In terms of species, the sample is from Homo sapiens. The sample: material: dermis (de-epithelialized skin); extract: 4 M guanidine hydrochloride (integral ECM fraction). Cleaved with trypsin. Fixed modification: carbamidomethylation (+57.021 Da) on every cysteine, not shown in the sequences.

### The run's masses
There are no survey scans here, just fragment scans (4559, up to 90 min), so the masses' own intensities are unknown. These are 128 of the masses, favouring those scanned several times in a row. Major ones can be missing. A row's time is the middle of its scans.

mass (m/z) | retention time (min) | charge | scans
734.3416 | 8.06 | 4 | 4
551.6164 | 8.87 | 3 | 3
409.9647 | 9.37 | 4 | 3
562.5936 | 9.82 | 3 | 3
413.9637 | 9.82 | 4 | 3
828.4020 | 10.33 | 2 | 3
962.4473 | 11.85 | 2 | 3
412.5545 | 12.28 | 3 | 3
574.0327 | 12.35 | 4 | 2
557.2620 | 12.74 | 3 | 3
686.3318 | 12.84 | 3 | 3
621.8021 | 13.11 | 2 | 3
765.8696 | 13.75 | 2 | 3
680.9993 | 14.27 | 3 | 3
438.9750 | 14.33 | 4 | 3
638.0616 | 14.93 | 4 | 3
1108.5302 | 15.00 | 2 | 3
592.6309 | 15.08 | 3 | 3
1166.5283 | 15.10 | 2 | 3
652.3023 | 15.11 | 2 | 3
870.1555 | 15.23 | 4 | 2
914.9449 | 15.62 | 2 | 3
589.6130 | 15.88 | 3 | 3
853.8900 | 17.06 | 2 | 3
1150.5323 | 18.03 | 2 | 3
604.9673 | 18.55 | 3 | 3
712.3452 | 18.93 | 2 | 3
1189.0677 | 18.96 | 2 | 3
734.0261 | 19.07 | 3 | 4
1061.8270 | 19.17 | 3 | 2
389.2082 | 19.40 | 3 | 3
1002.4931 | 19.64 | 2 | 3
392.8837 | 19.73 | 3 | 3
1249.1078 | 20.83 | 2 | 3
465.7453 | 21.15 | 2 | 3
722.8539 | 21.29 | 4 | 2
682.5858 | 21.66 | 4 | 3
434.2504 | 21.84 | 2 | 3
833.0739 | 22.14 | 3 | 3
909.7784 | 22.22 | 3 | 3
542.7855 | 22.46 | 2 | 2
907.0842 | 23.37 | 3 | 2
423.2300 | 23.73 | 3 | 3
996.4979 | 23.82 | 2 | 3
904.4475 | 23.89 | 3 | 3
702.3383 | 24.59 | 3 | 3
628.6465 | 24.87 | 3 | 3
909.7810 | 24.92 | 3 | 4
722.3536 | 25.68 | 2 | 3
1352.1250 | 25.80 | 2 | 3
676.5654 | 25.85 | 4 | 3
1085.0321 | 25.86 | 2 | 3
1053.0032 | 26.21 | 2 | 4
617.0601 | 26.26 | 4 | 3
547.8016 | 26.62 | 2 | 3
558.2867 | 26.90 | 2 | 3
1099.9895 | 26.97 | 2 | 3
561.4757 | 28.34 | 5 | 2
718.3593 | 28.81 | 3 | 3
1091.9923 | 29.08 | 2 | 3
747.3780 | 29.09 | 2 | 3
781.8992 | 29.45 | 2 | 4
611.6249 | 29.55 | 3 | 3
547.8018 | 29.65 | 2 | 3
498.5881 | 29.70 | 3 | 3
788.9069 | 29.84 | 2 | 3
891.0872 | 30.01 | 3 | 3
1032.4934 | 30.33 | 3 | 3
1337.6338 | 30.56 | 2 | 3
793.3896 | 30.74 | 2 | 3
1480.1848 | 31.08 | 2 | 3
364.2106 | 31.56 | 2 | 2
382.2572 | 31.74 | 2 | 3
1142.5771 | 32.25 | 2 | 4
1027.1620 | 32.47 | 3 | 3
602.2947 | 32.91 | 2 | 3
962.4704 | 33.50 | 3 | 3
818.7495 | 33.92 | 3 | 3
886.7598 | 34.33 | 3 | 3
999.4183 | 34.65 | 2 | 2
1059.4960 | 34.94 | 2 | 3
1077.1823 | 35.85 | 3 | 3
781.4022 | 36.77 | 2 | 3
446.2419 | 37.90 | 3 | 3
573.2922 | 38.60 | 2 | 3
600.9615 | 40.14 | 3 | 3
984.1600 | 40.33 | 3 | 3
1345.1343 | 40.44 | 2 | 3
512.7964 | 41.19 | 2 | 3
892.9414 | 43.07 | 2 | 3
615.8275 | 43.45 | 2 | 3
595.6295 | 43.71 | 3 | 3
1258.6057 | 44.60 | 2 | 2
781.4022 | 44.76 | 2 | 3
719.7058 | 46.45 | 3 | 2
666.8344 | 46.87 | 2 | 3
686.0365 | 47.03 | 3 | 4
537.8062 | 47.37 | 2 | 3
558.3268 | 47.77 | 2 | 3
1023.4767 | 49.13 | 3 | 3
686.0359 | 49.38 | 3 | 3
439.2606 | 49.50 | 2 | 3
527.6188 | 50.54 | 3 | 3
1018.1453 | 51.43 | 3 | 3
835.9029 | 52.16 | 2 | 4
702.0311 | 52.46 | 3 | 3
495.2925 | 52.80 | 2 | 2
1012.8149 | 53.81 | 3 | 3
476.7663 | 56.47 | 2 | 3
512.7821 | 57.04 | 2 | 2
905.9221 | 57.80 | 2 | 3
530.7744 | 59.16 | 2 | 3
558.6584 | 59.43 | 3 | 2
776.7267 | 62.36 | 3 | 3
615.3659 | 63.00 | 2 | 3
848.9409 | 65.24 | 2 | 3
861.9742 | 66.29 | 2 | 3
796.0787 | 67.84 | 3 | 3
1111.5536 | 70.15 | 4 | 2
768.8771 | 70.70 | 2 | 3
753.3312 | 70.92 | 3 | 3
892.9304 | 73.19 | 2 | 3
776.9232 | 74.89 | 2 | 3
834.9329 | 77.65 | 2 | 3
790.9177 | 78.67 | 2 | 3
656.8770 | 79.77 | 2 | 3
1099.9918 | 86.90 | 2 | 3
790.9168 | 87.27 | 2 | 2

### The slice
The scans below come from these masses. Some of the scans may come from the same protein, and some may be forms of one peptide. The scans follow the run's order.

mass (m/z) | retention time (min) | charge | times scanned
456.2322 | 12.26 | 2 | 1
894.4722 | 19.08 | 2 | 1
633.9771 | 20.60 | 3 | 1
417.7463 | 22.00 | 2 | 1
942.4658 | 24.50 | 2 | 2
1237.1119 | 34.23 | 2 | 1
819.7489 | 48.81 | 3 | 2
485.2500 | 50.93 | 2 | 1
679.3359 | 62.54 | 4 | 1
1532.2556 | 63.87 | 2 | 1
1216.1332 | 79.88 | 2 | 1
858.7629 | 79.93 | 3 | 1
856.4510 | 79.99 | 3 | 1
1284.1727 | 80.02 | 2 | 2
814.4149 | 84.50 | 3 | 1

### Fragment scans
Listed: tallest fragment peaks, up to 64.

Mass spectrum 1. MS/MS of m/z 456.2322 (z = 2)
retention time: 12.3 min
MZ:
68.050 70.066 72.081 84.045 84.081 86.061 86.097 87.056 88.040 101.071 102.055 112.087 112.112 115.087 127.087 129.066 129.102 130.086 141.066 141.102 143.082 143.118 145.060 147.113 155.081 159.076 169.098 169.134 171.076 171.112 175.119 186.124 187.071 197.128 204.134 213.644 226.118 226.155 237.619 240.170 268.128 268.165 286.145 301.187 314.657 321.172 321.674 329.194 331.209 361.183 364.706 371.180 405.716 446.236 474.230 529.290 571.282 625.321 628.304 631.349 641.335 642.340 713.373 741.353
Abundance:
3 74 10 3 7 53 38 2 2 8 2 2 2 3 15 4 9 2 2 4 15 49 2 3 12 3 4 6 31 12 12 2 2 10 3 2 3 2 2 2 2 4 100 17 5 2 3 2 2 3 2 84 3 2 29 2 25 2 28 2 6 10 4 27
Peptide call: GLP(+15.99)GEP(+15.99)GPR
Match probability: 0.25
From: Collagen alpha-1(V) chain (COL5A1, P20908), if the peptide is right
Ion assignments:
70.07 immonium P
84.05 immonium E-H2O
86.10 immonium L/I
102.06 immonium E
112.09 immonium R-NH3
127.09 int(GP-CO)
143.08 int(P(+15.99)G-CO)
143.12 a2
155.08 int(GP)
159.08 int(GE-CO)
171.08 int(P(+15.99)G)
171.11 b2
175.12 y1
187.07 int(GE)
268.13 int(P(+15.99)GP)
286.15 y5++
314.66 y6++
329.19 y3
371.18 y7++
571.28 y5
628.30 y6
741.35 y7

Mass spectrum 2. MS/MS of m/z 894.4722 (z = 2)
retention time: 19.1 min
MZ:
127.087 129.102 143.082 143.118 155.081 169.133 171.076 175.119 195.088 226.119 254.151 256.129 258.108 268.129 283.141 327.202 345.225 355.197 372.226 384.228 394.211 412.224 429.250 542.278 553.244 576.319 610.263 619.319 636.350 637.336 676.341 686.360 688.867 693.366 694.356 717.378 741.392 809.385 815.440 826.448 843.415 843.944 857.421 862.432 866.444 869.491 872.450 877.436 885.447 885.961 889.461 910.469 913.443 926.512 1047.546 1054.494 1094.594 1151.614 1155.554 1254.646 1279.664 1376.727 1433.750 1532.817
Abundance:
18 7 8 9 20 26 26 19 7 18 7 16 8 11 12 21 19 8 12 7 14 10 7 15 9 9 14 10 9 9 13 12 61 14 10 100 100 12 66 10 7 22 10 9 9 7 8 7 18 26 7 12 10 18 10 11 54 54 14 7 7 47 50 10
Peptide call: TGPVGPQGPAGKP(+15.99)GPEGLR
Match probability: 0.65
From: Collagen alpha-1(XI) chain (COL11A1, P12107), if the peptide is right
Ion assignments:
127.09 int(GP-CO)
143.08 int(P(+15.99)G-CO)
155.08 int(GP)
171.08 int(P(+15.99)G)
175.12 y1
226.12 int(PQ)
254.15 int(GPV)
256.13 b3
268.13 int(P(+15.99)GP)
283.14 int(GPQ)
327.20 a4
345.23 y3
355.20 b4
394.21 b5-H2O
412.22 b5
576.32 y12++
619.32 b7-H2O
637.34 b7
676.34 b8-H2O
688.87 y14++
694.36 b8
717.38 y15++
741.39 y7
815.44 y17++
843.94 y18++
862.43 b10
869.49 y8
885.96 precursor-NH3++
926.51 y9
1047.55 b12
1094.59 y11
1151.61 y12
1279.66 y13
1376.73 y14
1433.75 y15
1532.82 y16

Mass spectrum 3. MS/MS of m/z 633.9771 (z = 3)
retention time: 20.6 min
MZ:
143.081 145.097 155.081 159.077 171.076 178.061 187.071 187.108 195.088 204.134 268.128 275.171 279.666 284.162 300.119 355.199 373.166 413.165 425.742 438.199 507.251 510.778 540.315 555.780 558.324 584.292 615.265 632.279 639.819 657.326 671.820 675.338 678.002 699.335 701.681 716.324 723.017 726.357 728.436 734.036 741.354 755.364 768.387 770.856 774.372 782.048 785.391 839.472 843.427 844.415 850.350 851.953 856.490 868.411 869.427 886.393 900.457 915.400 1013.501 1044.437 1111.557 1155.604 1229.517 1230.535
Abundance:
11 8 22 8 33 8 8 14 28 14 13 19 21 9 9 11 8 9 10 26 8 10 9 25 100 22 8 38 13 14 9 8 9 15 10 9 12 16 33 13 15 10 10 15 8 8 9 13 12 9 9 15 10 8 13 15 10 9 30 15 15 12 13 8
Peptide call: GHP(+15.99)GPP(+15.99)GP(+15.99)P(+15.99)GEQGLP(+15.99)GLAGK
Match probability: 0.65
From: Collagen alpha-1(V) chain (COL5A1, P20908), if the peptide is right
Ion assignments:
187.11 y2-NH3
195.09 b2
204.13 y2
268.13 int(P(+15.99)GP)
275.17 y3
279.67 y6++
284.16 int(GLP(+15.99))
300.12 int(P(+15.99)GE)
355.20 int(P(+15.99)GLA)
373.17 b8++
413.17 int(P(+15.99)P(+15.99)GE)
438.20 int(P(+15.99)GPP(+15.99)G)
558.32 y6
615.27 b13++
632.28 b7
728.44 y8
768.39 y16++
844.42 y18-H2O++
856.49 y9
868.41 b19-H2O++
915.40 b10
1044.44 b11
1155.60 y12
1229.52 b13

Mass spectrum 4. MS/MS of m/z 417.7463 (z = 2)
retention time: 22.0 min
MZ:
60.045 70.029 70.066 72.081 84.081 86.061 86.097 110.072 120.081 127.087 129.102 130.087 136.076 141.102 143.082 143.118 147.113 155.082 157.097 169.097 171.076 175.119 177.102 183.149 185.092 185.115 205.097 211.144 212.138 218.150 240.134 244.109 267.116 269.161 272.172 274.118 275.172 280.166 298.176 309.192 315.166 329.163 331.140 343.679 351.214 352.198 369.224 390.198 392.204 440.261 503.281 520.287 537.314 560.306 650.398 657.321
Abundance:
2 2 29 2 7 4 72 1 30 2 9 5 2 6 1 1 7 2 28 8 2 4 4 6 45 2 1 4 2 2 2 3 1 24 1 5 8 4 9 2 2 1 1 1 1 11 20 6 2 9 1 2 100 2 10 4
Peptide call: SPLPAPPR
Match probability: 0.99
From: Extracellular matrix protein 2 (ECM2, O94769) (or a close relative)
Ion assignments:
60.05 a1
70.07 immonium P
86.10 immonium L/I
141.10 int(PA-CO)
157.10 a2
169.10 int(PA)
175.12 y1
183.15 int(PL-CO)
185.09 b2
211.14 int(PL)
269.16 y5++
272.17 y2
280.17 b3-H2O
298.18 b3
351.21 y3-H2O
352.20 y3-NH3
369.22 y3
440.26 y4
520.29 y5-NH3
537.31 y5
650.40 y6

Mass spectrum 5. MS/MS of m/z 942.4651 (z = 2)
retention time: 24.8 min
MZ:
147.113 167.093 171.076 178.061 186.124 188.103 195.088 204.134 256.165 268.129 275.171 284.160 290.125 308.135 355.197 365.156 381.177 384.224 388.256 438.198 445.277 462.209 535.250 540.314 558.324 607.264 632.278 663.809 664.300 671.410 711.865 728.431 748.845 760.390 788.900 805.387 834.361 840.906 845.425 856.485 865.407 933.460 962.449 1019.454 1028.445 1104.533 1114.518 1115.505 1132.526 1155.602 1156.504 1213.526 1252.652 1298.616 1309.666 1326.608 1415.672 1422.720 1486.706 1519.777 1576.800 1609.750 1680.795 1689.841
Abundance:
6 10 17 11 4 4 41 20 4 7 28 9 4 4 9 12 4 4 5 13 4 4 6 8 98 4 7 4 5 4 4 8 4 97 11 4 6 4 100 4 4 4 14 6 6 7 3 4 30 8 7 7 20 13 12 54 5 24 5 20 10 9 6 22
Peptide call: GHP(+15.99)GPP(+15.99)GPP(+15.99)GEQGLP(+15.99)GLAGK
Match probability: 0.75
From: Collagen alpha-1(V) chain (COL5A1, P20908), if the peptide is right
Ion assignments:
147.11 y1
167.09 a2
171.08 int(P(+15.99)G)
186.12 y2-H2O
195.09 b2
204.13 y2
268.13 int(P(+15.99)GP)
275.17 y3
284.16 int(GLP(+15.99))
290.13 b3-H2O
308.14 b3
355.20 int(P(+15.99)GLA)
365.16 b4
381.18 int(P(+15.99)GPP(+15.99))
388.26 y4
438.20 int(P(+15.99)GPP(+15.99)G)
445.28 y5
462.21 b5
535.25 int(P(+15.99)GPP(+15.99)GP)
558.32 y6
607.26 b13++
632.28 b7
663.81 b14++
671.41 y7
711.87 y15++
728.43 y8
748.85 b16++
760.39 y16++
788.90 y17++
805.39 b17++
840.91 b18++
845.43 y18++
856.49 y9
933.46 precursor-H2O++
1028.45 b11
1155.60 y12
1156.50 b12
1213.53 b13
1252.65 y13
1298.62 a14
1309.67 y14
1326.61 b14
1422.72 y15
1519.78 y16
1576.80 y17
1609.75 b17
1680.80 b18
1689.84 y18

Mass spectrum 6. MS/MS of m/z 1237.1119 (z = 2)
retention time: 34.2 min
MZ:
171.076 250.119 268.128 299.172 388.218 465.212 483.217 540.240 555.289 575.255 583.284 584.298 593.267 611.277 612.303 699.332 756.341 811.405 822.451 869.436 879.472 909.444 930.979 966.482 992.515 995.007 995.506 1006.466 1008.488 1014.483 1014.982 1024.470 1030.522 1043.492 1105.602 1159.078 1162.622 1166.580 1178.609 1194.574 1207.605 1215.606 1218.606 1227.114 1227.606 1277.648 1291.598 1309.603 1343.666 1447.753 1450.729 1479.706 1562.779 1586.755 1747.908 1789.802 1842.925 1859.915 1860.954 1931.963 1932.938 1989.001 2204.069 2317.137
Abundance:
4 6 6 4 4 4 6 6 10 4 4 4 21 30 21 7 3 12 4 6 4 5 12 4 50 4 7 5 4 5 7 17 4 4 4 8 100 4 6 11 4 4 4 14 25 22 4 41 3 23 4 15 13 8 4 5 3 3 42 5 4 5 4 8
Peptide call: GARGPTGKPGPKGTSGGDGP(+15.99)P(+15.99)GPPGER
Match probability: 0.20
Competing matches: GARGPTGKPGP(+15.99)KGTSGGDGPP(+15.99)GPPGER - 0.15
From: Collagen alpha-1(XI) chain (COL11A1, P12107), if the peptide is right
Ion assignments (top candidate):
555.29 y5
612.30 y6
822.45 b9
879.47 b10
1008.49 b23++

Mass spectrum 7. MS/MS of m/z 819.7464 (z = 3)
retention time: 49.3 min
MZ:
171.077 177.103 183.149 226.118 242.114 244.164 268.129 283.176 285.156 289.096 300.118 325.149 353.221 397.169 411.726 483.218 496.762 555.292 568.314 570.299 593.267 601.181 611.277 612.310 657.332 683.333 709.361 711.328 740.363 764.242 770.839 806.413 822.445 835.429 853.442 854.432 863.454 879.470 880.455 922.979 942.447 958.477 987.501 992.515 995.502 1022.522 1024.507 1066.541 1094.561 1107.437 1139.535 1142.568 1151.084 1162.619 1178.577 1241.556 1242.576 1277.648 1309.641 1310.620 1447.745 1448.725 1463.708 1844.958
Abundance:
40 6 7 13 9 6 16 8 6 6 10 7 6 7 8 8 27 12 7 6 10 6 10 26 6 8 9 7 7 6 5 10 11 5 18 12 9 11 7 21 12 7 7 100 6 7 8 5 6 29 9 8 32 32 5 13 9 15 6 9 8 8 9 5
Peptide call: GARGPTGKP(+15.99)GPKGTSGGDGPPGPPGER
Match probability: 0.20
Competing matches: GARGPTGKPGP(+15.99)KGTSGGDGPPGPPGER - 0.10
From: Collagen alpha-1(XI) chain (COL11A1, P12107), if the peptide is right
Ion assignments (top candidate):
268.13 int(P(+15.99)GP)
283.18 int(GPK)
496.76 b11++
555.29 y5
612.31 y6
709.36 y7
806.41 y8
863.45 y9
992.52 b11

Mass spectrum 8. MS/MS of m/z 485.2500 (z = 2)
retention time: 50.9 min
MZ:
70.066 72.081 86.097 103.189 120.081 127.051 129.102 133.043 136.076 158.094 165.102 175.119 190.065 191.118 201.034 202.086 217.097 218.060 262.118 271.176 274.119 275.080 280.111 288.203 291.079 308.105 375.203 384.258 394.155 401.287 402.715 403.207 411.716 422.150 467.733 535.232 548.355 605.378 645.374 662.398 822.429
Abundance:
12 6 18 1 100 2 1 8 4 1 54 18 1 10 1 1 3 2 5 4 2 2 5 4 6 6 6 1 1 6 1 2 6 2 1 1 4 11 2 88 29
Peptide call: FCGGFLIR
Match probability: 0.99
From: Chymase (CMA1, P23946)
Ion assignments:
86.10 immonium L/I
120.08 immonium F
133.04 immonium C(cam)
158.09 y1-NH3
175.12 y1
190.07 int(CG-CO)
218.06 int(CG)
262.12 int(GGF)
271.18 y2-NH3
275.08 int(CGG)
280.11 a2
288.20 y2
308.11 b2
375.20 int(GGFL)
384.26 y3-NH3
394.16 a4
401.29 y3
403.21 y7-NH3++
411.72 y7++
422.15 b4
548.36 y4
605.38 y5
645.37 y6-NH3
662.40 y6
822.43 y7

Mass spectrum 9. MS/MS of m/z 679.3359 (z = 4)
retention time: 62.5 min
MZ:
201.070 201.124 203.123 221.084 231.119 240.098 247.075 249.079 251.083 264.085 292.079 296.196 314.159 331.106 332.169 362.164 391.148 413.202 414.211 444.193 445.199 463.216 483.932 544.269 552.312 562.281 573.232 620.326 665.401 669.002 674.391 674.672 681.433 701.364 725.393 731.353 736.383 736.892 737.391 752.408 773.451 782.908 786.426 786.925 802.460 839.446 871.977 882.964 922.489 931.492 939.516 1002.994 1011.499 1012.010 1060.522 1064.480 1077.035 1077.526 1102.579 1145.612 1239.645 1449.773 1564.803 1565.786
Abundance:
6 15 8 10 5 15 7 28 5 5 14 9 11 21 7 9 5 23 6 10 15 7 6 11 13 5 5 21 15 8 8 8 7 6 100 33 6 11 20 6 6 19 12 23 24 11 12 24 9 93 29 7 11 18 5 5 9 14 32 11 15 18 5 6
Peptide call: MN(+0.98)LTVMCPSIDPLHYHHLTYIR isolated at M+2
Match probability: 0.90
From: Osteomodulin (OMD, Q99983)
Ion assignments:
201.12 int(TV)
203.12 int(VM-CO)
231.12 int(VM)
247.08 b2
264.09 int(MC-CO)
292.08 int(MC)
332.17 a3
391.15 int(VMC)
413.20 int(PSID)
414.21 int(LHY)
483.93 y11+++
552.31 y4
620.33 y9++
665.40 y5
674.67 y16+++
725.39 y11++
782.91 y12++
802.46 y6
839.45 y13++
882.96 y14++
922.49 y7-NH3
931.49 y15++
939.52 y7
1002.99 y16-NH3++
1011.50 y16++
1077.04 y17++
1102.58 y8
1239.65 y9
1449.77 y11
1564.80 y12

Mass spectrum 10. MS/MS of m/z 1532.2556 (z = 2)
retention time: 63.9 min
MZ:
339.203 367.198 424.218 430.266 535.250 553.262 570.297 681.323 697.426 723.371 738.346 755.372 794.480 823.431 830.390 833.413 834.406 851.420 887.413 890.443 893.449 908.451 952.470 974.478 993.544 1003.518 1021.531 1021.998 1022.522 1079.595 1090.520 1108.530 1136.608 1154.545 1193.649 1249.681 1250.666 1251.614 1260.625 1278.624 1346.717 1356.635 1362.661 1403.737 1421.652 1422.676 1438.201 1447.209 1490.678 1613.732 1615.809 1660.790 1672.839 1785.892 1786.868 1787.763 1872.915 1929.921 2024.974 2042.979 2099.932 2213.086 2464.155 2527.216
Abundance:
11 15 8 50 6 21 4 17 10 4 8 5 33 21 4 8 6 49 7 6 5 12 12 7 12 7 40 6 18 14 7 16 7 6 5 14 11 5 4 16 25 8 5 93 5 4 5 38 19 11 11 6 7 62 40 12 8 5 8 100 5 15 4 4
Peptide call: GIP(+15.99)GPVGEQGLP(+15.99)GSP(+15.99)GPDGPP(+15.99)GPMGPPGLP(+15.99)GLK
Match probability: 0.65
From: Collagen alpha-1(V) chain (COL5A1, P20908), if the peptide is right
Ion assignments:
367.20 int(P(+15.99)GPV)
424.22 int(P(+15.99)GPVG)
430.27 y4
553.26 int(P(+15.99)GPVGE)
697.43 y7
723.37 b8
794.48 y8
823.43 a9
833.41 b9-H2O
834.41 b9-NH3
851.42 b9
890.44 b10-H2O
893.45 y19++
908.45 b10
993.54 a11
1003.52 b11-H2O
1021.53 b11
1022.00 y22++
1079.60 y11
1136.61 y12
1249.68 y13
1260.63 b14-H2O
1278.62 b14
1346.72 y14
1403.74 y15
1438.20 y31-H2O++
1447.21 y31++
1615.81 y17
1660.79 b18
1672.84 y18
1785.89 y19
1872.92 y20
1929.92 y21
2024.97 y22-H2O
2042.98 y22
2213.09 y24
2464.16 b27
2527.22 y27

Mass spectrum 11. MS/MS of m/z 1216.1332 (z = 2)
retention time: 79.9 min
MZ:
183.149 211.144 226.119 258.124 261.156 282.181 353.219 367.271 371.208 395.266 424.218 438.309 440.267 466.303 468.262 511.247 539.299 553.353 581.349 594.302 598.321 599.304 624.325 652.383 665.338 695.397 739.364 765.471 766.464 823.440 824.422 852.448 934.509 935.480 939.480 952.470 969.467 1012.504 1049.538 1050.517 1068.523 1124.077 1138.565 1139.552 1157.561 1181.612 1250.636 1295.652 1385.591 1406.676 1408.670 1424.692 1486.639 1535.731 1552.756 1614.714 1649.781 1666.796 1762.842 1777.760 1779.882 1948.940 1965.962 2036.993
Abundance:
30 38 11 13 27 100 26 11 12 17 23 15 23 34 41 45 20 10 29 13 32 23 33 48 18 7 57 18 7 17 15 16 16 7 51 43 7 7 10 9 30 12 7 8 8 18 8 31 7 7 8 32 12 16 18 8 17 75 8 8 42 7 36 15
Peptide call: IAPLAWINQENLESIDLSYNK
Match probability: 0.99
From: Extracellular matrix protein 2 (ECM2, O94769)
Ion assignments:
183.15 int(PL-CO)
211.14 int(PL)
258.12 int(AW)
261.16 y2
282.18 b3
353.22 int(APLA)
367.27 a4
371.21 int(LAW)
395.27 b4
424.22 y3
438.31 a5
466.30 b5
468.26 int(PLAW)
511.25 y4
581.35 int(PLAWI)
652.38 b6
739.36 y6
765.47 b7
852.45 y7
939.48 y8
1050.52 y9-H2O
1068.52 y9
1124.08 y19++
1181.61 y10
1295.65 y11
1406.68 y12-H2O
1424.69 y12
1535.73 y13-NH3
1552.76 y13
1649.78 y14-NH3
1666.80 y14
1762.84 y15-NH3
1779.88 y15
1948.94 y16-NH3
1965.96 y16
2036.99 y17

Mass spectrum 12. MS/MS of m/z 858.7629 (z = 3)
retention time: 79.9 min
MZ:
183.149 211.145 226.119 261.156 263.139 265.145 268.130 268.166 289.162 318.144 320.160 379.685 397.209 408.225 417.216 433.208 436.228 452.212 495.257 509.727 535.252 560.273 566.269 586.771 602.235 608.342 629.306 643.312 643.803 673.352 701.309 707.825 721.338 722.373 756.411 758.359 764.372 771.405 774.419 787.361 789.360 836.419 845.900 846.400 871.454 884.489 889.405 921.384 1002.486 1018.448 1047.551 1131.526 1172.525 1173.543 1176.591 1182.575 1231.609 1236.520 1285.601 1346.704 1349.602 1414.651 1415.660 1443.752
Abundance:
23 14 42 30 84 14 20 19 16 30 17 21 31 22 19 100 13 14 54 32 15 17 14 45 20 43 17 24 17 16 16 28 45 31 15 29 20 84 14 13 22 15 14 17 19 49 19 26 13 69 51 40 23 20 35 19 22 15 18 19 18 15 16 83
Peptide call: IPGYVFGHMEPGLEYLYLSFNK
Match probability: 0.99
From: Extracellular matrix protein 2 (ECM2, O94769)
Ion assignments:
183.15 a2
211.15 b2
261.16 y2
263.14 int(YV)
268.17 b3
318.14 int(PGY)
320.16 int(GYV)
397.21 int(EPGL)
408.23 y3
417.22 int(PGYV)
436.23 b8++
495.26 y4
560.27 int(PGLEY)
566.27 b10++
608.34 y5
643.31 b12++
673.35 int(PGLEYL)
722.37 y12++
764.37 b14++
771.41 y6
845.90 b15++
846.40 b15++ 13C
871.45 b8
884.49 y7
1002.49 b9
1047.55 y8
1131.53 b10
1176.59 y9
1182.58 y20++
1285.60 b12
1346.70 y11
1443.75 y12

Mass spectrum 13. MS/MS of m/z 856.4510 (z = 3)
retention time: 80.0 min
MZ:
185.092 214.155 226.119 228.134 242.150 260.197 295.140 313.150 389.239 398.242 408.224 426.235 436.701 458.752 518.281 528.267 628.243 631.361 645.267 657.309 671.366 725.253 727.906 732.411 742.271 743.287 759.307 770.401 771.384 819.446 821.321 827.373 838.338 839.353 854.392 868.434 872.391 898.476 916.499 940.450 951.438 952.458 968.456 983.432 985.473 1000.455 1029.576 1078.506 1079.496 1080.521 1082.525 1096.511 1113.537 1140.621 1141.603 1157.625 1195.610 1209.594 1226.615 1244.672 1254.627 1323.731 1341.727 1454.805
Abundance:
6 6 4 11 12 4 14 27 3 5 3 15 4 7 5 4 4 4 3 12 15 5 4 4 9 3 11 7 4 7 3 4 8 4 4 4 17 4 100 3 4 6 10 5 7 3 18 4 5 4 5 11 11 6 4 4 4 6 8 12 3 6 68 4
Peptide call: LNMDGNNLIQIPSQLPSTLEELK
Match probability: 0.99
From: Extracellular matrix protein 2 (ECM2, O94769)
Ion assignments:
185.09 int(PS)
214.16 int(IQ-CO)
228.13 b2
242.15 int(IQ)
260.20 y2
295.14 int(PSQ-H2O)
313.15 int(PSQ)
389.24 y3
426.24 int(QIPS)
458.75 y8++
518.28 y4
528.27 int(PSTLE)
628.24 b6-NH3
631.36 y5
645.27 b6
657.31 int(PSTLEE)
671.37 y12++
727.91 y13++
732.41 y6
742.27 b7-NH3
759.31 b7
819.45 y7
854.39 b8-H2O
872.39 b8
898.48 y8-H2O
916.50 y8
968.46 b9-NH3
985.47 b9
1029.58 y9
1096.51 b10-NH3
1113.54 b10
1140.62 y10-NH3
1157.63 y10
1209.59 b11-NH3
1226.62 b11
1244.67 y11
1341.73 y12
1454.81 y13

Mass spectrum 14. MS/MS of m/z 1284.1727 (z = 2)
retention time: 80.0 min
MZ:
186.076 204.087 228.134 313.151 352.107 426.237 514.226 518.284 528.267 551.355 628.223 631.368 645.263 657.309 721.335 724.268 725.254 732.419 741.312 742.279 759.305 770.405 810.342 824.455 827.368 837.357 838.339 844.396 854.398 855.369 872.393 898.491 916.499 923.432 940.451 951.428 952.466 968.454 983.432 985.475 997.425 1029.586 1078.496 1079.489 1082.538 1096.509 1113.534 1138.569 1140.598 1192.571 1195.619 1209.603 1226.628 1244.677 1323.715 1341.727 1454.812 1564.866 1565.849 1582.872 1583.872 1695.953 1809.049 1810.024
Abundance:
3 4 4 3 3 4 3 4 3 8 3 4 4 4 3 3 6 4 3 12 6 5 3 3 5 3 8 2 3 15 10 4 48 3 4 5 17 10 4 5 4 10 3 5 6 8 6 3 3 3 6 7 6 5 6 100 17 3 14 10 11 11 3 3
The same neutral mass as scan 13, in a different charge state and at about the same time. Shared peaks include scan 13's y4, y5, y6, y8, y9, y11, y12 and y13.
Peptide call: LNMDGNNLIQIPSQLPSTLEELK
Match probability: 0.99
From: Extracellular matrix protein 2 (ECM2, O94769)
Ion assignments:
228.13 b2
313.15 int(PSQ)
426.24 int(QIPS)
518.28 y4
528.27 int(PSTLE)
631.37 y5
645.26 b6
657.31 int(PSTLEE)
732.42 y6
742.28 b7-NH3
759.31 b7
844.40 a8
855.37 b8-NH3
872.39 b8
898.49 y8-H2O
916.50 y8
968.45 b9-NH3
985.48 b9
1029.59 y9
1096.51 b10-NH3
1113.53 b10
1209.60 b11-NH3
1226.63 b11
1244.68 y11
1323.72 y12-H2O
1341.73 y12
1454.81 y13
1564.87 y14-H2O
1565.85 y14-NH3
1582.87 y14
1583.87 y14 13C
1695.95 y15
1809.05 y16

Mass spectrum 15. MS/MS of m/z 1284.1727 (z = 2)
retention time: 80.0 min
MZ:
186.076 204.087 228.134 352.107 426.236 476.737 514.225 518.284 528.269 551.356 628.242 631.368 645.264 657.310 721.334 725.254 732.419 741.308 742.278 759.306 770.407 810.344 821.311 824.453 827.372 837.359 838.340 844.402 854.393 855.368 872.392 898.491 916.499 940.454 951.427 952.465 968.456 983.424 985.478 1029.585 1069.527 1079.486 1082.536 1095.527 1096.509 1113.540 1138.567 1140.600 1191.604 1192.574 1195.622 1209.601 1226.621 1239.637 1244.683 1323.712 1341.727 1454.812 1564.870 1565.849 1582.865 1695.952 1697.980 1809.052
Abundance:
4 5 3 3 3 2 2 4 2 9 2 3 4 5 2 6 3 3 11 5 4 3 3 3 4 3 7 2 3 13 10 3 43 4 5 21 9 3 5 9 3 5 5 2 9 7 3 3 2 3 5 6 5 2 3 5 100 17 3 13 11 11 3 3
The same precursor as scan 14 and at about the same time. Recurring here: scan 14's y8, y9, y11, y12, y13, y14, y15 and y16.
Peptide call: LNMDGNNLIQIPSQLPSTLEELK
Match probability: 0.99
From: Extracellular matrix protein 2 (ECM2, O94769)
Ion assignments:
228.13 b2
426.24 int(QIPS)
518.28 y4
528.27 int(PSTLE)
628.24 b6-NH3
631.37 y5
645.26 b6
657.31 int(PSTLEE)
732.42 y6
741.31 b7-H2O
742.28 b7-NH3
759.31 b7
844.40 a8
854.39 b8-H2O
855.37 b8-NH3
872.39 b8
898.49 y8-H2O
916.50 y8
968.46 b9-NH3
985.48 b9
1029.59 y9
1095.53 b10-H2O
1096.51 b10-NH3
1113.54 b10
1209.60 b11-NH3
1226.62 b11
1244.68 y11
1323.71 y12-H2O
1341.73 y12
1454.81 y13
1564.87 y14-H2O
1565.85 y14-NH3
1582.87 y14
1695.95 y15
1809.05 y16

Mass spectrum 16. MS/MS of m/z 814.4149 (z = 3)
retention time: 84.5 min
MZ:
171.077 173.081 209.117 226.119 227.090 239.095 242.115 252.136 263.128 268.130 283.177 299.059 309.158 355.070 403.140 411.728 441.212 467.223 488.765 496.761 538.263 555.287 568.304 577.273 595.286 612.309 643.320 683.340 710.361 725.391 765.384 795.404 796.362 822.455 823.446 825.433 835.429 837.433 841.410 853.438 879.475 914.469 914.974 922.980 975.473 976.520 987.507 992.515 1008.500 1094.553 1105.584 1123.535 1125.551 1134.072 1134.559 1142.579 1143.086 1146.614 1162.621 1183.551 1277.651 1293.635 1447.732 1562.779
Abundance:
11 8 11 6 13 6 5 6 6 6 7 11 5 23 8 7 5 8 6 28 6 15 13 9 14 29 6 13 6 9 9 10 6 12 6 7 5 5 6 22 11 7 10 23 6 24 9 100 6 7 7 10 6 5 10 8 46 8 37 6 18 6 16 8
Peptide call: GARGPTGKPGPKGTSGGDGPPGPPGER
Match probability: 0.90
From: Collagen alpha-1(XI) chain (COL11A1, P12107)
Ion assignments:
283.18 int(GKP)
411.73 b9++
441.21 y4-NH3
488.77 b11++
538.26 y5-NH3
555.29 y5
595.29 y6-NH3
612.31 y6
725.39 b8
795.40 y26+++
822.46 b9
879.48 b10
914.47 y20-NH3++
914.97 y20-NH3++ 13C
922.98 y20++
976.52 b11
992.52 b23++
1125.55 b26-NH3++
1134.07 b26++
1562.78 y17

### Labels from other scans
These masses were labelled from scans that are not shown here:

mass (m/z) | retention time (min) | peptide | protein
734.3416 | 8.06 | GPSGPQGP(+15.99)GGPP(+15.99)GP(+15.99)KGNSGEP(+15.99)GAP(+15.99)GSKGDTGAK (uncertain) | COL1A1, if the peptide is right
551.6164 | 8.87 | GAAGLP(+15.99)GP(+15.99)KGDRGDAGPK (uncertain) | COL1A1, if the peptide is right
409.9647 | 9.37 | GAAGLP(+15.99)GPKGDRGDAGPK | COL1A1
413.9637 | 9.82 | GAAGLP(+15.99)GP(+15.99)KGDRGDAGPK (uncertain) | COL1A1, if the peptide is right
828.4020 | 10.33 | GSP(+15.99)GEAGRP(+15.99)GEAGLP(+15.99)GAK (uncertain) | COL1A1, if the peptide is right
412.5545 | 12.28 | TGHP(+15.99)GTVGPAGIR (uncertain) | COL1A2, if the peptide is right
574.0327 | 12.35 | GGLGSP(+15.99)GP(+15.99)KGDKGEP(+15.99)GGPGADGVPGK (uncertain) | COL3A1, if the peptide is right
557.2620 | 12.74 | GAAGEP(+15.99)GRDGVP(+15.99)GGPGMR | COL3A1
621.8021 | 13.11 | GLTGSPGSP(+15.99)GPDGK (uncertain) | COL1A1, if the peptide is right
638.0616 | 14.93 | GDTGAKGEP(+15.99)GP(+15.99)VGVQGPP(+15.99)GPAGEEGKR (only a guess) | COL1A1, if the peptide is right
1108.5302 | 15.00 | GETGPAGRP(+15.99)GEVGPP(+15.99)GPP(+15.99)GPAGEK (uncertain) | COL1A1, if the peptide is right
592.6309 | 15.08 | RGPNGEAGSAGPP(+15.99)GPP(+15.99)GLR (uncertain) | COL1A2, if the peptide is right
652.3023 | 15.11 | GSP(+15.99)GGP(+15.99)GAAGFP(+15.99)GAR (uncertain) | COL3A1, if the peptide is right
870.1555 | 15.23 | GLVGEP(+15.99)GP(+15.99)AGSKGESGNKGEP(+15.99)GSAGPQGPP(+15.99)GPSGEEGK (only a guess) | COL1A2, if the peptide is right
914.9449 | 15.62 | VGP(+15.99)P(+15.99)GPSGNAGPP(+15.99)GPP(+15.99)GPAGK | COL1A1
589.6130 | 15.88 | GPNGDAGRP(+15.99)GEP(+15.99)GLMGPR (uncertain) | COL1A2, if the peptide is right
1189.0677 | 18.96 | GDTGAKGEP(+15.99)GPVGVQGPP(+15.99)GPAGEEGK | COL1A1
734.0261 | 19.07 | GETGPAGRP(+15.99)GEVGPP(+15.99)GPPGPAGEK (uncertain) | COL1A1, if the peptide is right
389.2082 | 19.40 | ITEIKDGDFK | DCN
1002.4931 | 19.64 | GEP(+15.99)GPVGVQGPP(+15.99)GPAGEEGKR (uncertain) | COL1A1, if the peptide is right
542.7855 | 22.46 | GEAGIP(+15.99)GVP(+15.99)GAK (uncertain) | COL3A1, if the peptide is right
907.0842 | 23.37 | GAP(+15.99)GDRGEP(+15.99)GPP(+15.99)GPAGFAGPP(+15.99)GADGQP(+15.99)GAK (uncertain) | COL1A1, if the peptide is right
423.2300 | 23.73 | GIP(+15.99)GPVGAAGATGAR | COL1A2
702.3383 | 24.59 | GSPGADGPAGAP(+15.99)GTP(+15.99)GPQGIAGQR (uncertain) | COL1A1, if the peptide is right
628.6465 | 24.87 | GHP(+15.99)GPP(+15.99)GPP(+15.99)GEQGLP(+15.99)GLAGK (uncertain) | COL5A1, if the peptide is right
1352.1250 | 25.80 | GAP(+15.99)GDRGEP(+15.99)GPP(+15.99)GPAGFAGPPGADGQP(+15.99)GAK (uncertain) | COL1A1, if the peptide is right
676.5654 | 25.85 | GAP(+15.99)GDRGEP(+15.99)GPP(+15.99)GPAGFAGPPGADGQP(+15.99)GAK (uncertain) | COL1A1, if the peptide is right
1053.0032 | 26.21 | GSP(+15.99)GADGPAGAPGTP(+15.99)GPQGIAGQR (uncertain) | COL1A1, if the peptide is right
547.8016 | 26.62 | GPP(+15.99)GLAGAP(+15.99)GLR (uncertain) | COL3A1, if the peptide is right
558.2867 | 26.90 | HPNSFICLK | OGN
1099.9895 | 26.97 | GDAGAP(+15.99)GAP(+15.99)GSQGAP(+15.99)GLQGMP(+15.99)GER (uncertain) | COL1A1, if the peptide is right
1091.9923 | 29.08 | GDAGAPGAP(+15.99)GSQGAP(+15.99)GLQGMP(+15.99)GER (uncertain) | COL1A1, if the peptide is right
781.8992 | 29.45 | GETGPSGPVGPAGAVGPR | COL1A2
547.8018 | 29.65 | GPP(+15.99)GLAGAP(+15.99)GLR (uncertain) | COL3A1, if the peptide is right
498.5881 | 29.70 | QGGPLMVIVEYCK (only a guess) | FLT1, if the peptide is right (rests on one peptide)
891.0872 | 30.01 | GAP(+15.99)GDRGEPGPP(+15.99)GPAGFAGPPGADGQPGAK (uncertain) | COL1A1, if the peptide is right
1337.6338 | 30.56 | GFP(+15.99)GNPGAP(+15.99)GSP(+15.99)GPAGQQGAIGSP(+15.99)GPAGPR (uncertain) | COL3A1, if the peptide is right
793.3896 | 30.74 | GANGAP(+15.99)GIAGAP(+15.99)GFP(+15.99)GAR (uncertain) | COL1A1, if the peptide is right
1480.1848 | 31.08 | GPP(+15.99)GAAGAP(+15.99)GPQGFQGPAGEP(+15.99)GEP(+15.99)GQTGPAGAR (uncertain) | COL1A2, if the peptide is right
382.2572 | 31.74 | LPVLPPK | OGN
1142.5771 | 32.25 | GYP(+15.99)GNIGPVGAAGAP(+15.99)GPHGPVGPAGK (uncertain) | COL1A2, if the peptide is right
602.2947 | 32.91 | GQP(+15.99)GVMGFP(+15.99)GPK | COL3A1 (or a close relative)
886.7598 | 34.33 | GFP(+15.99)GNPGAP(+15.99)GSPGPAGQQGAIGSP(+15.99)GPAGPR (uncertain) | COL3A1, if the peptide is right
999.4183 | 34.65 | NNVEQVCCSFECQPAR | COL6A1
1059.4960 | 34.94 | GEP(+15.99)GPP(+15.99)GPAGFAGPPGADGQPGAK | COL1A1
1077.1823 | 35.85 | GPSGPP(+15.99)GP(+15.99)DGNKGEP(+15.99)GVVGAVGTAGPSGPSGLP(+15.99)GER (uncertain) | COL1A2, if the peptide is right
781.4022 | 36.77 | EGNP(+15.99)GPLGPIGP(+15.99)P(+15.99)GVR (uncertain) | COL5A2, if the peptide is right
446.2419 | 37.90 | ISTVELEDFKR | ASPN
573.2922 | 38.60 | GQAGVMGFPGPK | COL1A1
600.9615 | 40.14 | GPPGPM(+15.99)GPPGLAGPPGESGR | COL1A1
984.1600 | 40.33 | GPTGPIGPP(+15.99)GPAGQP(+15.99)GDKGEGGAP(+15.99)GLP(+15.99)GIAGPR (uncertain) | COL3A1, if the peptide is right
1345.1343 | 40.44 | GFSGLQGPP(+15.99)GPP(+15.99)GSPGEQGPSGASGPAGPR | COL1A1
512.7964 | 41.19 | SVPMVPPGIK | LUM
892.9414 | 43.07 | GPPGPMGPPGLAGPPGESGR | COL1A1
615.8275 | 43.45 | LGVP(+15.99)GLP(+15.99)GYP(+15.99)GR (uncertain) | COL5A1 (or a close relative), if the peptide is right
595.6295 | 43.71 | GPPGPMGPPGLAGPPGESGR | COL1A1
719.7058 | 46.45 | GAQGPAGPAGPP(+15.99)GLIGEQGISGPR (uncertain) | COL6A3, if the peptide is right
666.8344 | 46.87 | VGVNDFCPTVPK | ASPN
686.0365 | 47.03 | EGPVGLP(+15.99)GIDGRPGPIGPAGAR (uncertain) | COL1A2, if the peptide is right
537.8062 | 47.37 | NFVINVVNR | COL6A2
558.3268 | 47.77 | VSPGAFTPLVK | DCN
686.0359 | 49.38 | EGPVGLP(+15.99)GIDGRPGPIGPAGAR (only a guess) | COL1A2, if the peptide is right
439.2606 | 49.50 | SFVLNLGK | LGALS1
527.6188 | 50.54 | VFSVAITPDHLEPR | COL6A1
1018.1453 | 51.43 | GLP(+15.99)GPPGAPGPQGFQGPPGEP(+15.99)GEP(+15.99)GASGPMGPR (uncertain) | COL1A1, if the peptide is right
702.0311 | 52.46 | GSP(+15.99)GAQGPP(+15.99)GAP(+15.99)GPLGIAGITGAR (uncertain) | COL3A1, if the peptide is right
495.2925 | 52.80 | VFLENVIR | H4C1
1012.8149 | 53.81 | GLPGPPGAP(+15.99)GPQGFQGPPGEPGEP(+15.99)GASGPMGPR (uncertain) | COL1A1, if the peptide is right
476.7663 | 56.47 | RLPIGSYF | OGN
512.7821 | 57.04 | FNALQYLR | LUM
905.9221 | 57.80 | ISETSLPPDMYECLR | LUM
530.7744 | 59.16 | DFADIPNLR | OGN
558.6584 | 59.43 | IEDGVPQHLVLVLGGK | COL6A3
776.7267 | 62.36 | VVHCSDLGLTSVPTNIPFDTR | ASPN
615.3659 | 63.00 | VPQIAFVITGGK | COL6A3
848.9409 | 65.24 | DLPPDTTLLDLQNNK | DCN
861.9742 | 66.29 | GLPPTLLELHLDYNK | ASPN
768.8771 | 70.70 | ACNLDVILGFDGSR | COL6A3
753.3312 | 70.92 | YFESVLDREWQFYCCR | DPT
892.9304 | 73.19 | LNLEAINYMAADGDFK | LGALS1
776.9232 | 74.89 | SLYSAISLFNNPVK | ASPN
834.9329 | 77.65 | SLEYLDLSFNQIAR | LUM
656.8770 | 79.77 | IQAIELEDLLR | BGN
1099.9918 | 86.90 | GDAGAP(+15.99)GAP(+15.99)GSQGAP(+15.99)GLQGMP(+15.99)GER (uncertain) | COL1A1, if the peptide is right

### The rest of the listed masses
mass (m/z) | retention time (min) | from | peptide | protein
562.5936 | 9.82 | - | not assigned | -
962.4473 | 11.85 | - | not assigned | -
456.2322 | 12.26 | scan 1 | GLP(+15.99)GEP(+15.99)GPR (only a guess) | COL5A1, if the peptide is right
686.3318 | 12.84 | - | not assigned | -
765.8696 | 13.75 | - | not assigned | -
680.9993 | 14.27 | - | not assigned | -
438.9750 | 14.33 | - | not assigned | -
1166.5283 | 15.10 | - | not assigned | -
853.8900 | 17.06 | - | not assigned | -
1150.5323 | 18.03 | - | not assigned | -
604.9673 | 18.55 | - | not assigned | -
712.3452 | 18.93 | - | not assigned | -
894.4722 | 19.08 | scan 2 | TGPVGPQGPAGKP(+15.99)GPEGLR (uncertain) | COL11A1, if the peptide is right
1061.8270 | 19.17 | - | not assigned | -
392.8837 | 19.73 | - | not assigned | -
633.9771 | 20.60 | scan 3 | GHP(+15.99)GPP(+15.99)GP(+15.99)P(+15.99)GEQGLP(+15.99)GLAGK (uncertain) | COL5A1, if the peptide is right
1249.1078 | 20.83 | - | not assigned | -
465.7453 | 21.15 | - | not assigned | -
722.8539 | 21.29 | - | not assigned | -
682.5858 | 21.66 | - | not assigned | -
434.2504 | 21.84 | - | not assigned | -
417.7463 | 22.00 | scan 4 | SPLPAPPR | ECM2 (or a close relative)
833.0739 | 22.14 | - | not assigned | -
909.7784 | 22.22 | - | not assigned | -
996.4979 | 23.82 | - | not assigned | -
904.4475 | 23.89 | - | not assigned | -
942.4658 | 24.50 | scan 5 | GHP(+15.99)GPP(+15.99)GPP(+15.99)GEQGLP(+15.99)GLAGK (uncertain) | COL5A1, if the peptide is right
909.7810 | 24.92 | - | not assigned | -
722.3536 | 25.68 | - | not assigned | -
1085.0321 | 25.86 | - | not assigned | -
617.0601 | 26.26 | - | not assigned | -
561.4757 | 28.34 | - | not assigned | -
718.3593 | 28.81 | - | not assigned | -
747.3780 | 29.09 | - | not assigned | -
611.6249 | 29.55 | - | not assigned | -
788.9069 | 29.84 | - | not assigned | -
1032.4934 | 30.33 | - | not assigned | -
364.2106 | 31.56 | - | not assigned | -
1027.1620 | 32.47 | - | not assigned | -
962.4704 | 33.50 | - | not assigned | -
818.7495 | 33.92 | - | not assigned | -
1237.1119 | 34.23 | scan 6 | GARGPTGKPGPKGTSGGDGP(+15.99)P(+15.99)GPPGER (only a guess) | COL11A1, if the peptide is right
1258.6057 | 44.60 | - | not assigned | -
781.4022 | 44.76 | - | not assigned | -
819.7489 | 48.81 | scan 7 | GARGPTGKP(+15.99)GPKGTSGGDGPPGPPGER (only a guess) | COL11A1, if the peptide is right
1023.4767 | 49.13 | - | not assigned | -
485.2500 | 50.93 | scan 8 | FCGGFLIR | CMA1
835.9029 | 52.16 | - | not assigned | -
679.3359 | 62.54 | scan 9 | MN(+0.98)LTVMCPSIDPLHYHHLTYIR isolated at M+2 | OMD
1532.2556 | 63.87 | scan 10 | GIP(+15.99)GPVGEQGLP(+15.99)GSP(+15.99)GPDGPP(+15.99)GPMGPPGLP(+15.99)GLK (uncertain) | COL5A1, if the peptide is right
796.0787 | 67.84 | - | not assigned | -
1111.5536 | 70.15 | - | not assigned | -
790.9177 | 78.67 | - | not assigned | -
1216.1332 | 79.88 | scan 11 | IAPLAWINQENLESIDLSYNK | ECM2
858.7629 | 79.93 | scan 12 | IPGYVFGHMEPGLEYLYLSFNK | ECM2
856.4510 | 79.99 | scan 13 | LNMDGNNLIQIPSQLPSTLEELK | ECM2
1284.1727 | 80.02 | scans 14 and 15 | LNMDGNNLIQIPSQLPSTLEELK | ECM2
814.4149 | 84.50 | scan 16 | GARGPTGKPGPKGTSGGDGPPGPPGER | COL11A1
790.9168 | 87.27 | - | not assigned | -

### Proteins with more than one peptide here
- Scans 4, 11, 12, 13, 14 and 15: 4 peptides of Extracellular matrix protein 2 (ECM2, O94769). These scans cover residues 304-311, 398-420, 526-546 and 571-592 of its 699 residues. 1 of the peptides could also come from a close relative.